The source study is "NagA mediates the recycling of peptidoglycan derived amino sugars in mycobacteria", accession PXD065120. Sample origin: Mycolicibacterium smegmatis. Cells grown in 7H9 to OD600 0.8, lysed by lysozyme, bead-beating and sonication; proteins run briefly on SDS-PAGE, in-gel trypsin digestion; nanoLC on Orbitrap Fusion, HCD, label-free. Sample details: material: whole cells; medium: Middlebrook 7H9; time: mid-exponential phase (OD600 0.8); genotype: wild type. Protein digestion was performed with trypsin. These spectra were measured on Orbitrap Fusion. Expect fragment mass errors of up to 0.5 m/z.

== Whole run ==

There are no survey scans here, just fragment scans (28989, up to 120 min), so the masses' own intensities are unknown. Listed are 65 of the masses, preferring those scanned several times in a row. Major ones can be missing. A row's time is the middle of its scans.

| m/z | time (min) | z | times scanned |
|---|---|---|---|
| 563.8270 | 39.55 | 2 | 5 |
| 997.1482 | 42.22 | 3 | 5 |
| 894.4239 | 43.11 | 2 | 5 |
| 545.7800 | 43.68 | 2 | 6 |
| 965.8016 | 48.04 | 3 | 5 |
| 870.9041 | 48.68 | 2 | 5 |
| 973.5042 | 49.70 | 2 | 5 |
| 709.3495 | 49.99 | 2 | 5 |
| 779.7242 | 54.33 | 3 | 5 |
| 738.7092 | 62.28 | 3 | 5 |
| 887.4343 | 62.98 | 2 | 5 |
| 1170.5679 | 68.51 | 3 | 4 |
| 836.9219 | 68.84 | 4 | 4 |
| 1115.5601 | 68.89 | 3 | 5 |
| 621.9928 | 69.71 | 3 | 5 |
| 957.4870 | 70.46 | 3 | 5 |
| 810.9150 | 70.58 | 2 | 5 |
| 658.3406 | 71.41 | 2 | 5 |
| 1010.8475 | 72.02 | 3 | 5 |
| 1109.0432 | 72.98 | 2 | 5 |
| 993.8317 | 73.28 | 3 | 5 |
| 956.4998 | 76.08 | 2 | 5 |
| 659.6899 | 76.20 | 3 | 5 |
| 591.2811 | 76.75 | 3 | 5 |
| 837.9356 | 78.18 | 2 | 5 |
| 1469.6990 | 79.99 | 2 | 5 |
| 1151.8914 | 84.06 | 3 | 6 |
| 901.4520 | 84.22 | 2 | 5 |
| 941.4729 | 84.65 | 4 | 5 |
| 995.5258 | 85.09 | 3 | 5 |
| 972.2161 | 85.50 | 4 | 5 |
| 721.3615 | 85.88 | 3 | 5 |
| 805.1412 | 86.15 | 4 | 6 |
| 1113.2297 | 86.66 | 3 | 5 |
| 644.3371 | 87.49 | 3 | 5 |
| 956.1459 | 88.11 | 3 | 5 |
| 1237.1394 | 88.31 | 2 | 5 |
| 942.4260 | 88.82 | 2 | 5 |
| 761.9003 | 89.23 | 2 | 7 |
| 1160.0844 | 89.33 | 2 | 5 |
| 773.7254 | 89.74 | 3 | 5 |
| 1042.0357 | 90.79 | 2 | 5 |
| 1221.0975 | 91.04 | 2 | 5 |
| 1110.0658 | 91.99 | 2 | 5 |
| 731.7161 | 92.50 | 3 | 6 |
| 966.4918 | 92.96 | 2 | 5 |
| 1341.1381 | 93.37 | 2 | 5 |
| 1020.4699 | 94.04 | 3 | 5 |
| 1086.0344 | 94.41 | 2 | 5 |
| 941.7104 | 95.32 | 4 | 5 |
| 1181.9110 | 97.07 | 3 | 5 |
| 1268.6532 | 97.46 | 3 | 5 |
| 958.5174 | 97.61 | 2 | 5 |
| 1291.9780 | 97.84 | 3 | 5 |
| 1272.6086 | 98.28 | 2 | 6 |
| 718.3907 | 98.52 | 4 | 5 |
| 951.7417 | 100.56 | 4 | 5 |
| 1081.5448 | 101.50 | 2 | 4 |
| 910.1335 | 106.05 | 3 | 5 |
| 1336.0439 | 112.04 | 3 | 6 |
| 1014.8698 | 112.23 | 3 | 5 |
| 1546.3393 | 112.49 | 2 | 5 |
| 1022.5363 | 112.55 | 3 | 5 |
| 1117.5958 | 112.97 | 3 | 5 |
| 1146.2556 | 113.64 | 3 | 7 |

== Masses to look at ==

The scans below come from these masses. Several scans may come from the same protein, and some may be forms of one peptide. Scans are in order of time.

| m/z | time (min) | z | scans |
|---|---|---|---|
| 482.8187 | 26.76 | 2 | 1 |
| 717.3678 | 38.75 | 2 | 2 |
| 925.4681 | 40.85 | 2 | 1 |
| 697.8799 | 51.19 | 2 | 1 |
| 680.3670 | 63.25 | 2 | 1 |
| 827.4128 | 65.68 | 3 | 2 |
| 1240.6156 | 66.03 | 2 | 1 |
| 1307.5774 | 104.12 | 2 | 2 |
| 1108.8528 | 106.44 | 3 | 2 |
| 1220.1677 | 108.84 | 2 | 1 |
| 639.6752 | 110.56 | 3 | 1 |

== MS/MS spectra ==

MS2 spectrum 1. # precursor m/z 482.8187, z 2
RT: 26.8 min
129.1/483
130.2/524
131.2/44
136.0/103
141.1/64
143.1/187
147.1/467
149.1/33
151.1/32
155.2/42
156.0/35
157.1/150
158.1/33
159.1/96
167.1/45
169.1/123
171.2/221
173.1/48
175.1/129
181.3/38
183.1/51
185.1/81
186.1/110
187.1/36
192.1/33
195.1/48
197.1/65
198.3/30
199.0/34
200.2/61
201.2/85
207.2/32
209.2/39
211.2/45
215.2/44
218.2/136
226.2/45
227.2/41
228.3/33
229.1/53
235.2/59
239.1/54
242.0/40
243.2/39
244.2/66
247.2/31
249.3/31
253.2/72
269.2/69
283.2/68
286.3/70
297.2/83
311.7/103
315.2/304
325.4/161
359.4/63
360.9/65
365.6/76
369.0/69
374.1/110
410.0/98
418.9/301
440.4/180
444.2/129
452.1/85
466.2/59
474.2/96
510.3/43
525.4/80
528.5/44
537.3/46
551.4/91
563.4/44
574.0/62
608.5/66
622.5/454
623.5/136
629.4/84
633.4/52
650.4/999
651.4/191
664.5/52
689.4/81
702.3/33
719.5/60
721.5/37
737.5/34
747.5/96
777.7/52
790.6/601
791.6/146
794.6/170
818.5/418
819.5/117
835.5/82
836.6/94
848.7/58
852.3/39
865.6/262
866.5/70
Assignment: VAIRPLPAK
Match confidence: very strong, 99%
Source protein: 5,10-methylenetetrahydromethanopterin reductase (MSMEG_2456, A0QV58)
Peak labels:
  129.1 y1-H2O
  143.1 a2
  147.1 y1
  171.2 b2
  200.2 y2-H2O
  201.2 y2-NH3
  218.2 y2
  297.2 y3-H2O
  315.2 y3
  410.0 b8++
  440.4 b4
  525.4 y5
  537.3 b5
  650.4 b6
  651.4 b6 iso1
  664.5 y6-NH3
  747.5 b7
  794.6 y7
  818.5 b8
  819.5 b8 iso1
  865.6 y8
  866.5 y8 iso1

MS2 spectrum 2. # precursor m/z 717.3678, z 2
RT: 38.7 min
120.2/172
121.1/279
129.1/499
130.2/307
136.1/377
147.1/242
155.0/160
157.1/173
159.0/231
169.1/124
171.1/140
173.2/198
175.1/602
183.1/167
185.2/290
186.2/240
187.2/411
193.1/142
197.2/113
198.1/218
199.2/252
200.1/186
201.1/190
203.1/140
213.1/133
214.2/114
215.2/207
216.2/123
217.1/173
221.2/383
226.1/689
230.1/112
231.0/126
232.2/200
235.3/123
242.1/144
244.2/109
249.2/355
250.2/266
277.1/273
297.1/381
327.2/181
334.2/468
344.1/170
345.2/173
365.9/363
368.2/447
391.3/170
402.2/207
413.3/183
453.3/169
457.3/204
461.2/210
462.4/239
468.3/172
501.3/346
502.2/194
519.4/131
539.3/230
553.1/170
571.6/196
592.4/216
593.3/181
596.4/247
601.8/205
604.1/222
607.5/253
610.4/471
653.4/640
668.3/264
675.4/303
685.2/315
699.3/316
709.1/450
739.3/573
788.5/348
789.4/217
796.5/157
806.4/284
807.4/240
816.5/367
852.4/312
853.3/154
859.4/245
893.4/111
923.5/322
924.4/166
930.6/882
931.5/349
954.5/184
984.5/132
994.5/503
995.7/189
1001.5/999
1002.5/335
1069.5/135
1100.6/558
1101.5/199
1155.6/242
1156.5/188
Assignment: YGIVANYGGHGIGR
Match confidence: very strong, 99%
Source protein: Methionine aminopeptidase (map-1, I7FYA7)
Peak labels:
  175.1 y1
  193.1 a2
  203.1 b2-H2O
  215.2 y2-NH3
  221.2 b2
  232.2 y2
  327.2 y3-H2O or y7++
  334.2 b3
  345.2 y3
  402.2 y4
  501.3 y10++
  539.3 y5
  596.4 y6
  607.5 y12++
  653.4 y7
  816.5 y8
  930.6 y9
  931.5 y9 iso1
  984.5 y10-NH3
  1001.5 y10
  1002.5 y10 iso1
  1100.6 y11
  1101.5 y11 iso1

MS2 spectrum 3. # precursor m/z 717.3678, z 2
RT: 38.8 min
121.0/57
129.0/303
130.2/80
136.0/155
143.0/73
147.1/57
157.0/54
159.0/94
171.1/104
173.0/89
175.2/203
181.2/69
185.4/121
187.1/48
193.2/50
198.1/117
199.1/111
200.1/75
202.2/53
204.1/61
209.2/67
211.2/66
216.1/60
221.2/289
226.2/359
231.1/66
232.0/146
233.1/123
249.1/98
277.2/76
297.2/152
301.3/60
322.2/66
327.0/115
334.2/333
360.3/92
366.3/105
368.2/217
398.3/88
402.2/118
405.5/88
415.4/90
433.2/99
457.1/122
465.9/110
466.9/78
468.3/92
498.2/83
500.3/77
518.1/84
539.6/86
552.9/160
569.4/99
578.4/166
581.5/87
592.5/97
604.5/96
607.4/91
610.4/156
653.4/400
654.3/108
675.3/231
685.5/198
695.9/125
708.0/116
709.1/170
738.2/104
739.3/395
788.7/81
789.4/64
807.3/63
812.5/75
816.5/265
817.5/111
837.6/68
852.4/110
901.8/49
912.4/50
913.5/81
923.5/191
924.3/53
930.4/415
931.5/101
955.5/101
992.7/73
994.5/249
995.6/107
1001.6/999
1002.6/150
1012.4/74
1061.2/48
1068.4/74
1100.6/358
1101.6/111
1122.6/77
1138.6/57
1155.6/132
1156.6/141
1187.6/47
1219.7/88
Same precursor as scan 2 and at about the same time. The peaks in common include scan 2's y2, y4, y7, y8, y9, y10, y11 and y12++.
Assignment: YGIVANYGGHGIGR
Match confidence: very strong, 99%
Source protein: Methionine aminopeptidase (map-1, I7FYA7)
Peak labels:
  175.2 y1
  193.2 a2
  204.1 b2-NH3
  221.2 b2
  232.0 y2
  334.2 b3
  402.2 y4
  415.4 b4-H2O
  433.2 b4
  465.9 y9++
  578.4 y6-H2O
  607.4 y12++
  653.4 y7
  654.3 y7 iso1
  816.5 y8
  817.5 y8 iso1
  913.5 y9-NH3
  930.4 y9
  931.5 y9 iso1
  1001.6 y10
  1002.6 y10 iso1
  1100.6 y11
  1101.6 y11 iso1

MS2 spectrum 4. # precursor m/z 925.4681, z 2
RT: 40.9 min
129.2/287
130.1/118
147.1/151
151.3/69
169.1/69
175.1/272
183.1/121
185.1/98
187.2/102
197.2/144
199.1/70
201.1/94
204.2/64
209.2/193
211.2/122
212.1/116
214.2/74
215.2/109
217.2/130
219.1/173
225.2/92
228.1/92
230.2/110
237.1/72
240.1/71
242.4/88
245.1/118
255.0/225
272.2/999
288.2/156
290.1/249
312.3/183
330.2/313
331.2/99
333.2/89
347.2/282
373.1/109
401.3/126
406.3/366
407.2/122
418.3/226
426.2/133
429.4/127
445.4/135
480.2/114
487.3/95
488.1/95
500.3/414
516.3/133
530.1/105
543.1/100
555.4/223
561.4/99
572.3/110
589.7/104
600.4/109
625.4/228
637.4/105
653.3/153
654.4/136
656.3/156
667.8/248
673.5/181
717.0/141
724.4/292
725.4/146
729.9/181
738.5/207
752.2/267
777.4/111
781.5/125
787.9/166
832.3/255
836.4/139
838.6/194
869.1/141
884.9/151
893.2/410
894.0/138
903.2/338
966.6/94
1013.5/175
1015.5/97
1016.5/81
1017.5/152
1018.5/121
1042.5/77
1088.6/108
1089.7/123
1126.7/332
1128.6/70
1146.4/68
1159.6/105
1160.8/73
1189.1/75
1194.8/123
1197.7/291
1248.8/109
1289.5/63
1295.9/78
Assignment: LTDVSHAIEVETHAAEK
Match confidence: very strong, 99%
Source protein: Methionine aminopeptidase (map-1, I7FYA7)
Peak labels:
  129.2 y1-H2O
  147.1 y1
  187.2 a2
  197.2 b2-H2O
  215.2 b2
  312.3 b3-H2O
  330.2 b3
  347.2 y3
  401.3 a4 or y4-NH3
  418.3 y4
  429.4 b4
  516.3 b5
  555.4 y5
  625.4 a6
  653.3 b6
  656.3 y6
  724.4 b7
  725.4 b7 iso1
  869.1 y16++
  966.6 b9
  1013.5 y9
  1126.7 y10
  1197.7 y11

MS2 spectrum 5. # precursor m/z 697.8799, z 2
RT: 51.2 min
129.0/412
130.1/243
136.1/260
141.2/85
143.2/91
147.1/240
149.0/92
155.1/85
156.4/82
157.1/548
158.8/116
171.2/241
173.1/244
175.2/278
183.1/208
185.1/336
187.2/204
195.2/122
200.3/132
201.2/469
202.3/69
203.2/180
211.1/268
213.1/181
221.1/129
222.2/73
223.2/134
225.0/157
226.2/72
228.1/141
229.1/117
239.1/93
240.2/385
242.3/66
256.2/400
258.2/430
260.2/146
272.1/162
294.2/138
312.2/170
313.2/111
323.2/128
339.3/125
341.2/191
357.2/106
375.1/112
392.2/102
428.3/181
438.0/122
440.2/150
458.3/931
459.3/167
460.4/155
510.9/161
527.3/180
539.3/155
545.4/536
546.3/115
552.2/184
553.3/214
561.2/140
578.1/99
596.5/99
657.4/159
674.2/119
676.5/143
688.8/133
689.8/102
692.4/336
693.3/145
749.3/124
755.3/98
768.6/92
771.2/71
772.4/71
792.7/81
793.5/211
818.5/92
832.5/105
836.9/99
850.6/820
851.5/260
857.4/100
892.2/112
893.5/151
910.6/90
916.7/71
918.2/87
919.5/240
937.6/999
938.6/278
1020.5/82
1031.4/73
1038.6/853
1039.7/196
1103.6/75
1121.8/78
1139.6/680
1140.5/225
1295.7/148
Assignment: VGVTTSGTFSPTLK
Match confidence: very strong, 99%
Source protein: Aminomethyltransferase (gcvT, I7GD70)
Peak labels:
  129.0 a2 or y1-H2O
  147.1 y1
  157.1 b2
  242.3 y2-H2O
  256.2 b3
  260.2 y2
  339.3 b4-H2O
  357.2 b4
  440.2 b5-H2O
  458.3 y4 or b5
  527.3 b6-H2O
  545.4 y5 or b6
  688.8 prec-H2O++
  692.4 y6
  693.3 y6 iso1
  793.5 y7
  832.5 y8-H2O or b9-H2O
  850.6 y8
  851.5 y8 iso1
  919.5 b10-H2O or y9-H2O
  937.6 y9
  938.6 y9 iso1
  1020.5 y10-H2O
  1038.6 y10
  1039.7 y10 iso1
  1139.6 y11
  1140.5 y11 iso1
  1295.7 y13

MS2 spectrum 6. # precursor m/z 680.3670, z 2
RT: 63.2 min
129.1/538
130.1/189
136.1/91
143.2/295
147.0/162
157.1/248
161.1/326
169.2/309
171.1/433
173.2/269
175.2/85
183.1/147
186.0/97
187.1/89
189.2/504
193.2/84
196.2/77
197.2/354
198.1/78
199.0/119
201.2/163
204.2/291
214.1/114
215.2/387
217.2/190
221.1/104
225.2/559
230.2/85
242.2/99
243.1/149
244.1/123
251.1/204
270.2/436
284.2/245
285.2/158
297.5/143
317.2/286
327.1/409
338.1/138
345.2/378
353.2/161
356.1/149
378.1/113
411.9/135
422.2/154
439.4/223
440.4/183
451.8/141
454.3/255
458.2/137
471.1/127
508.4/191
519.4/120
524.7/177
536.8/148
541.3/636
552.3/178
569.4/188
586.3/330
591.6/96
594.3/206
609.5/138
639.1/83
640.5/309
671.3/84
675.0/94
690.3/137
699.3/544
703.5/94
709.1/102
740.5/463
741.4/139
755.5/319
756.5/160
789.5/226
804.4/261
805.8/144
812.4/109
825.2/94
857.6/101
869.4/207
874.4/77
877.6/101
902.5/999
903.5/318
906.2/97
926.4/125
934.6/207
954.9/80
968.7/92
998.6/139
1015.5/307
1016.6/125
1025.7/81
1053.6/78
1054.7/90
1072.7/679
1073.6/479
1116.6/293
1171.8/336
Assignment: STVGLFDVSHLGK
Match confidence: very strong, 99%
Source protein: Aminomethyltransferase (gcvT, I7GD70)
Peak labels:
  129.1 y1-H2O
  161.1 a2
  171.1 b2-H2O
  189.2 b2
  204.2 y2
  270.2 b3-H2O
  317.2 y3
  345.2 b4
  451.8 y8++
  454.3 y4
  458.2 b5
  508.4 y9++
  541.3 y5
  586.3 y11++
  640.5 y6
  671.3 prec-H2O++
  755.5 y7
  756.5 y7 iso1
  902.5 y8
  903.5 y8 iso1
  998.6 y9-NH3
  1015.5 y9
  1016.6 y9 iso1
  1072.7 y10
  1073.6 y10 iso1
  1171.8 y11

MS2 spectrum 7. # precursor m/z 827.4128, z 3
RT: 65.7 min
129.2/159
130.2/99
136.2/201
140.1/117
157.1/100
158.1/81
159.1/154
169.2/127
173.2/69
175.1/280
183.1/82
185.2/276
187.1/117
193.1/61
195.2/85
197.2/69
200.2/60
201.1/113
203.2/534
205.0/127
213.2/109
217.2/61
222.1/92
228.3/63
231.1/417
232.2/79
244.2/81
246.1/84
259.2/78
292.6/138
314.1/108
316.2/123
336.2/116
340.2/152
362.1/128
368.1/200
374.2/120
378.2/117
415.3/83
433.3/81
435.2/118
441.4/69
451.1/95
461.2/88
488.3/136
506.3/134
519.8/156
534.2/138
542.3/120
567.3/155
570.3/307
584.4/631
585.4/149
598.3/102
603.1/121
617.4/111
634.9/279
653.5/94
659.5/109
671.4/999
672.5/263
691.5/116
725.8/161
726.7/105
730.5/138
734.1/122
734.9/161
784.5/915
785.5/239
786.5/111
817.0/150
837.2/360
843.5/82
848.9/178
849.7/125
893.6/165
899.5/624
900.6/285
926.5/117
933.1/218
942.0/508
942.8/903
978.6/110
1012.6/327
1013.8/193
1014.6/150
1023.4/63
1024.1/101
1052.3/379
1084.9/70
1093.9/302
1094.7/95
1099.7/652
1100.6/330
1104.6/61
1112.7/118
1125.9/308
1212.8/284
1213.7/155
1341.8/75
Assignment: TEM(ox)GYPLHGHELSLDISPLQAR
Match confidence: very strong, 99%
Source protein: Aminomethyltransferase (gcvT, I7GD70)
Peak labels:
  136.2 immonium Y
  157.1 y1-H2O
  175.1 y1
  203.2 a2
  228.3 y2-H2O
  231.1 b2
  244.2 y4++
  246.1 y2
  336.2 y6++
  374.2 y3
  378.2 b3
  435.2 b4
  567.3 y5-NH3
  570.3 b10++
  584.4 y5
  585.4 y5 iso1
  634.9 b11++
  671.4 y6
  672.5 y6 iso1
  691.5 b12++
  725.8 b13-H2O++
  734.9 b13++
  784.5 y7
  785.5 y7 iso1
  837.2 y15++
  848.9 b15++
  893.6 y16++
  899.5 y8
  900.6 y8 iso1
  942.0 y17++
  1012.6 y9
  1013.8 y9 iso1
  1023.4 y18++
  1052.3 y19++
  1099.7 y10
  1100.6 y10 iso1
  1125.9 y20++
  1212.8 y11
  1213.7 y11 iso1
  1341.8 y12

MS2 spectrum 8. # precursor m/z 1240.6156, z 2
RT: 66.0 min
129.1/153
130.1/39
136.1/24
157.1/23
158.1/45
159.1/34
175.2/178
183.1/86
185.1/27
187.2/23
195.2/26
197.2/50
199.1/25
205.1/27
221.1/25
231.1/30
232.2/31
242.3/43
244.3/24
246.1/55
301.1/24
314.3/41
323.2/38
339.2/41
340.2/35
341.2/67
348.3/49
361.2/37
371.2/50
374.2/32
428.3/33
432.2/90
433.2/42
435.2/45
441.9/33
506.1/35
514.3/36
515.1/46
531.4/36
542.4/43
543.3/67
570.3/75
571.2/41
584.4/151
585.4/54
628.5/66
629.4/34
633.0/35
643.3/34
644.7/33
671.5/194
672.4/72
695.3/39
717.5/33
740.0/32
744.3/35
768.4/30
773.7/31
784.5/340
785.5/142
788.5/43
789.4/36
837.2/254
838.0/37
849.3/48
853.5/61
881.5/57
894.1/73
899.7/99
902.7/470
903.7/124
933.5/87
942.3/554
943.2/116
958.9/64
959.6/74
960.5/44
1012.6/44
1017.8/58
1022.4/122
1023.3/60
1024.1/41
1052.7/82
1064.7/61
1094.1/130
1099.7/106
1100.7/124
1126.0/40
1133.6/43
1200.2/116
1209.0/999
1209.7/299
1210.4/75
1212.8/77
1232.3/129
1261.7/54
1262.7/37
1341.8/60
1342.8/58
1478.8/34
The same neutral mass as scan 7, at another charge and at about the same time. The peaks in common include that scan's y7, y8, y9, y10, y11, y12, y15++ and y17++.
Assignment: TEM(ox)GYPLHGHELSLDISPLQAR
Match confidence: very strong, 99%
Source protein: Aminomethyltransferase (gcvT, I7GD70)
Peak labels:
  136.1 immonium Y
  157.1 y1-H2O
  175.2 y1
  231.1 b2
  374.2 y3
  435.2 b4
  570.3 a5
  584.4 y5
  585.4 y5 iso1
  671.5 y6
  672.4 y6 iso1
  695.3 b6
  784.5 y7
  785.5 y7 iso1
  837.2 y15++
  881.5 y8-H2O
  899.7 y8
  942.3 y17++
  1012.6 y9
  1099.7 y10
  1212.8 y11
  1341.8 y12
  1342.8 y12 iso1
  1478.8 y13

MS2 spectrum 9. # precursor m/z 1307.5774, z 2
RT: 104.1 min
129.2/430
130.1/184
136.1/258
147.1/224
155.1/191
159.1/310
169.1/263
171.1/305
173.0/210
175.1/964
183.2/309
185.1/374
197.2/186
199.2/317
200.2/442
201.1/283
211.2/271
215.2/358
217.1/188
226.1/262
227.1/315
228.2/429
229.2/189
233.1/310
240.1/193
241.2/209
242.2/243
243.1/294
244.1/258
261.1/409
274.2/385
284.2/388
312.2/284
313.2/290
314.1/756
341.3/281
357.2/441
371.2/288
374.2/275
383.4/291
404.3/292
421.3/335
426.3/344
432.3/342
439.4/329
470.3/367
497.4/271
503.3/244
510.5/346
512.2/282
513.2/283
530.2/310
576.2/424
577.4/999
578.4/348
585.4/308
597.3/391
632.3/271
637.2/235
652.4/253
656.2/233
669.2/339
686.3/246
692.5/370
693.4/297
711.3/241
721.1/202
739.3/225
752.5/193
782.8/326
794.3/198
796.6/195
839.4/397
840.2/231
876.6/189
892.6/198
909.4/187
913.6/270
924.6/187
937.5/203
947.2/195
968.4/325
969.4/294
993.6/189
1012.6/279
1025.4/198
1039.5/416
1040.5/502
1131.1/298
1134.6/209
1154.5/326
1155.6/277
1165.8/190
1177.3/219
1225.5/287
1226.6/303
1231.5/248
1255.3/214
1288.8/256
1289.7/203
Assignment: LGLPTDM(ox)DYM(ox)GYADAEFDGVFVR
Match confidence: very strong, 99%
Source protein: Aminomethyltransferase (gcvT, I7GD70)
Peak labels:
  136.1 immonium Y
  171.1 b2
  175.1 y1
  274.2 y2
  284.2 b3
  404.3 y3-NH3
  421.3 y3
  503.3 y4-NH3
  577.4 y5
  578.4 y5 iso1
  597.3 b6
  692.5 y6
  839.4 y7
  968.4 y8
  1039.5 y9
  1154.5 y10
  1155.6 y10 iso1
  1225.5 y11
  1226.6 b11

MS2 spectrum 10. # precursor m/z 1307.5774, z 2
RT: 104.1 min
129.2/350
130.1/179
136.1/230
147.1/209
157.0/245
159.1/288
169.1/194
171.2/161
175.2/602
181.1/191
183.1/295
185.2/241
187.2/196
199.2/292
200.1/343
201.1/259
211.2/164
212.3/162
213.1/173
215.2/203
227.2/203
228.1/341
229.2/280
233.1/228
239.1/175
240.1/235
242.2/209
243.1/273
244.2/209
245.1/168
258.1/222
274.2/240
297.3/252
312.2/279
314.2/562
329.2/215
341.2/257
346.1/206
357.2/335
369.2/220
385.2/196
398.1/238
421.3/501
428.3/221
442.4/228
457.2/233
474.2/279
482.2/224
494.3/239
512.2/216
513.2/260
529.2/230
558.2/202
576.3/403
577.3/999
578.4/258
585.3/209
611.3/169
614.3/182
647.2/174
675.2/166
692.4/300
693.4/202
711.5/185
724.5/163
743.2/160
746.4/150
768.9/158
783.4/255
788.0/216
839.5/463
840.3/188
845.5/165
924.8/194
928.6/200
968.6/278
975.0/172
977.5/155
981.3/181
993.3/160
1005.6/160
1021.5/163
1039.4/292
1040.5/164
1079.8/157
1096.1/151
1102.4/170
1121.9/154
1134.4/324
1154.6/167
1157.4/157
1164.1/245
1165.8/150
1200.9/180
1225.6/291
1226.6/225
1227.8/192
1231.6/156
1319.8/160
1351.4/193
The same precursor as scan 9 and at about the same time. Recurring here: that scan's y2, y3, y5, y6, y7, y8, y10 and y11.
Assignment: LGLPTDM(ox)DYM(ox)GYADAEFDGVFVR
Match confidence: very strong, 99%
Source protein: Aminomethyltransferase (gcvT, I7GD70)
Peak labels:
  136.1 immonium Y
  171.2 b2
  175.2 y1
  274.2 y2
  421.3 y3
  577.3 y5
  578.4 y5 iso1
  692.4 y6
  839.5 y7
  840.3 y7 iso1
  968.6 y8
  1021.5 y9-H2O
  1154.6 y10
  1225.6 y11

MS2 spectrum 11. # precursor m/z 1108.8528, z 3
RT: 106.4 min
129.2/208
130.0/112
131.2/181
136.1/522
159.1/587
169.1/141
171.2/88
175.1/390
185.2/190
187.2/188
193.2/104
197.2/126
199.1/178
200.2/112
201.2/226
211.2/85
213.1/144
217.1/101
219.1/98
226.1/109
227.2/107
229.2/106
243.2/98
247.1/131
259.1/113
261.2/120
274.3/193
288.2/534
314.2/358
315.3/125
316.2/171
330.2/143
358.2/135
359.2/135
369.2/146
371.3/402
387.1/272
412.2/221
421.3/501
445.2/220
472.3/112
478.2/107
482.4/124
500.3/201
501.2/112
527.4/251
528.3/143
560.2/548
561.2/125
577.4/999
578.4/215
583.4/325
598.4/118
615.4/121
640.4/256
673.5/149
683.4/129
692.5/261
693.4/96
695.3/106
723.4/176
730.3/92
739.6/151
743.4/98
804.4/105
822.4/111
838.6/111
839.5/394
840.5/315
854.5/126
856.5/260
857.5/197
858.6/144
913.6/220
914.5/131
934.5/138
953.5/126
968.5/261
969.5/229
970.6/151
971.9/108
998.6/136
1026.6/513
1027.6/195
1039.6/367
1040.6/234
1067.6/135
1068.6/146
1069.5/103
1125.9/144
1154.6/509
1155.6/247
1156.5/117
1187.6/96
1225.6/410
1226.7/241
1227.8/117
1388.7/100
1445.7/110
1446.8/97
Compared with scan 9, the neutral mass is about 710.40 Da heavier. The peaks in common include that scan's y3, y5, y6, y7, y8, y9, y10 and y11.
Assignment: SAEVLDKLGLPTDMDYMGYADAEFDGVFVR
Match confidence: very strong, 99%
Source protein: Aminomethyltransferase (gcvT, I7GD70)
Peak labels:
  131.2 a2
  136.1 immonium Y
  159.1 b2
  175.1 y1
  211.2 y3++
  274.3 y2
  288.2 b3
  359.2 a4
  369.2 b4-H2O
  421.3 y3
  472.3 a5
  500.3 b5
  577.4 y5
  578.4 y5 iso1
  615.4 b6
  692.5 y6
  693.4 y6 iso1
  723.4 y13++
  743.4 b7
  839.5 y7
  856.5 b8
  913.6 b9
  914.5 b9 iso1
  968.5 y8
  998.6 a10
  1026.6 b10
  1027.6 b10 iso1
  1039.6 y9
  1040.6 y9 iso1
  1154.6 y10
  1155.6 y10 iso1
  1225.6 y11
  1226.7 y11 iso1
  1388.7 y12
  1445.7 y13
  1446.8 y13 iso1

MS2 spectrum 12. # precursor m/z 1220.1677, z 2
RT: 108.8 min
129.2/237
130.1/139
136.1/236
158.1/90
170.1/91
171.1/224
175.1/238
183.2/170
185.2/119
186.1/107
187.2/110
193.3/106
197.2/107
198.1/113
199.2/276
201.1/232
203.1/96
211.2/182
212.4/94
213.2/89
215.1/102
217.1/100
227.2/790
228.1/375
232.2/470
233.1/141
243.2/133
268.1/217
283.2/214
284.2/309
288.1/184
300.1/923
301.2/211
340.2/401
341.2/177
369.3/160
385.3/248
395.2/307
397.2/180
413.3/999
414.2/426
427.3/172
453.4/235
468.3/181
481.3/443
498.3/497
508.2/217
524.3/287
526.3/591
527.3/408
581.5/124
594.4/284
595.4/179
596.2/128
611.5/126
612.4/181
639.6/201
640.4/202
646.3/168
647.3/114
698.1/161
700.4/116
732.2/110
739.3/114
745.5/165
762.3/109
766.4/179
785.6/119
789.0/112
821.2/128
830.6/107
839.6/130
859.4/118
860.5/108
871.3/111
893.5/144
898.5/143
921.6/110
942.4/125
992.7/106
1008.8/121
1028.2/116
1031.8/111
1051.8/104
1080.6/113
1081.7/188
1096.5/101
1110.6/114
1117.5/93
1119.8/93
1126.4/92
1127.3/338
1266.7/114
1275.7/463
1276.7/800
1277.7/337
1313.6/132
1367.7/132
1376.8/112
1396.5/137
Assignment: IIGELLPEISVPYGVNVLWDGR
Match confidence: very strong, 99%
Source protein: Photosystem I assembly BtpA (MSMEI_3035, I7GAI3)
Peak labels:
  136.1 immonium Y
  158.1 y1-NH3
  175.1 y1
  199.2 a2
  227.2 b2
  232.2 y2
  284.2 b3
  385.3 a4
  395.2 b4-H2O
  413.3 b4
  498.3 a5
  508.2 b5-H2O
  526.3 b5
  646.3 y5
  745.5 y6
  859.4 y7
  1275.7 y11

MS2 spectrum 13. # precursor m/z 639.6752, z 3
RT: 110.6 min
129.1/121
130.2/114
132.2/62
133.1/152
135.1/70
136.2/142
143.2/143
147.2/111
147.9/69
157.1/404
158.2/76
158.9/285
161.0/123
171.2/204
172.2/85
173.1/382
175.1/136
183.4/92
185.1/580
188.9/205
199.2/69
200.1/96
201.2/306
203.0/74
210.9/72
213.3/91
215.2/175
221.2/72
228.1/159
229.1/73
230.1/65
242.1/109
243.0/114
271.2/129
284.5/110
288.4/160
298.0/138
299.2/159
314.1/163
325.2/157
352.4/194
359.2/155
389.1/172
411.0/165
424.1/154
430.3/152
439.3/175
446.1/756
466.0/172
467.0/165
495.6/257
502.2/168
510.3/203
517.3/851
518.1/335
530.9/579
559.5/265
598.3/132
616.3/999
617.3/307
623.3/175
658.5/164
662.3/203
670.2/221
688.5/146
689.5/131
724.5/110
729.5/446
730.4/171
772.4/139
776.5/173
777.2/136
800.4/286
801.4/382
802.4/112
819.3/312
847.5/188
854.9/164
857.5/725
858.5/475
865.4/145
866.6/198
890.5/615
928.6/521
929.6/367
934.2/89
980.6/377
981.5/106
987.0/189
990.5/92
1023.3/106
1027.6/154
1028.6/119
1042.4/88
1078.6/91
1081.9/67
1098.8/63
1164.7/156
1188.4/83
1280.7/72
Assignment: TSAELDAMAVAGALVASALR
Match confidence: very strong, 99%
Source protein: Methionine aminopeptidase (map-1, I7FYA7)
Peak labels:
  157.1 y1-H2O
  161.0 a2
  175.1 y1
  188.9 b2
  242.1 b3-H2O
  271.2 y2-NH3
  288.4 y2
  359.2 y3
  389.1 b4
  446.1 y4
  495.6 b10++
  502.2 b5
  517.3 y5
  518.1 y5 iso1
  530.9 b11++
  559.5 b12++
  598.3 y6-H2O
  616.3 y6
  729.5 y7
  730.4 y7 iso1
  800.4 y8
  801.4 b8-H2O
  802.4 b8-H2O iso1
  819.3 b8
  857.5 y9
  858.5 y9 iso1
  865.4 y18++
  890.5 b9
  928.6 y10
  929.6 y10 iso1
  1027.6 y11
  1028.6 y11 iso1
  1098.8 y12
  1188.4 b13

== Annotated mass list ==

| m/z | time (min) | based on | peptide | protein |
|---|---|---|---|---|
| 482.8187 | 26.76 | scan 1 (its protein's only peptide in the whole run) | VAIRPLPAK | 5,10-methylenetetrahydromethanopterin reductase (A0QV58) (rests on one peptide) |
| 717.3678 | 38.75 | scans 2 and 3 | YGIVANYGGHGIGR | map-1 |
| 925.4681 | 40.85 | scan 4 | LTDVSHAIEVETHAAEK | map-1 |
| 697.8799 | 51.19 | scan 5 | VGVTTSGTFSPTLK | gcvT |
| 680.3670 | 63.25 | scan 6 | STVGLFDVSHLGK | gcvT |
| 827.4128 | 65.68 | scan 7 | TEM(ox)GYPLHGHELSLDISPLQAR | gcvT |
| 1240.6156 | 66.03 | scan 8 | TEM(ox)GYPLHGHELSLDISPLQAR | gcvT |
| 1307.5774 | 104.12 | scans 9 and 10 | LGLPTDM(ox)DYM(ox)GYADAEFDGVFVR | gcvT |
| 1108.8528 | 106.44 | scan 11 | SAEVLDKLGLPTDMDYMGYADAEFDGVFVR | gcvT |
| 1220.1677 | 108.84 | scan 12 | IIGELLPEISVPYGVNVLWDGR | Photosystem I assembly BtpA (I7GAI3) |
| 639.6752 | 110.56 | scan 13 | TSAELDAMAVAGALVASALR | map-1 |

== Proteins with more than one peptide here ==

- Scans 2, 3, 4 and 13: 3 peptides of Methionine aminopeptidase (map-1, I7FYA7). These scans cover residues 17-36, 155-171 and 177-190 of its 265 residues.
- Scans 5, 6, 7, 8, 9, 10 and 11: 5 peptides of Aminomethyltransferase (gcvT, I7GD70). These scans cover residues 45-57, 154-183, 233-254 and 308-321 of its 365 residues.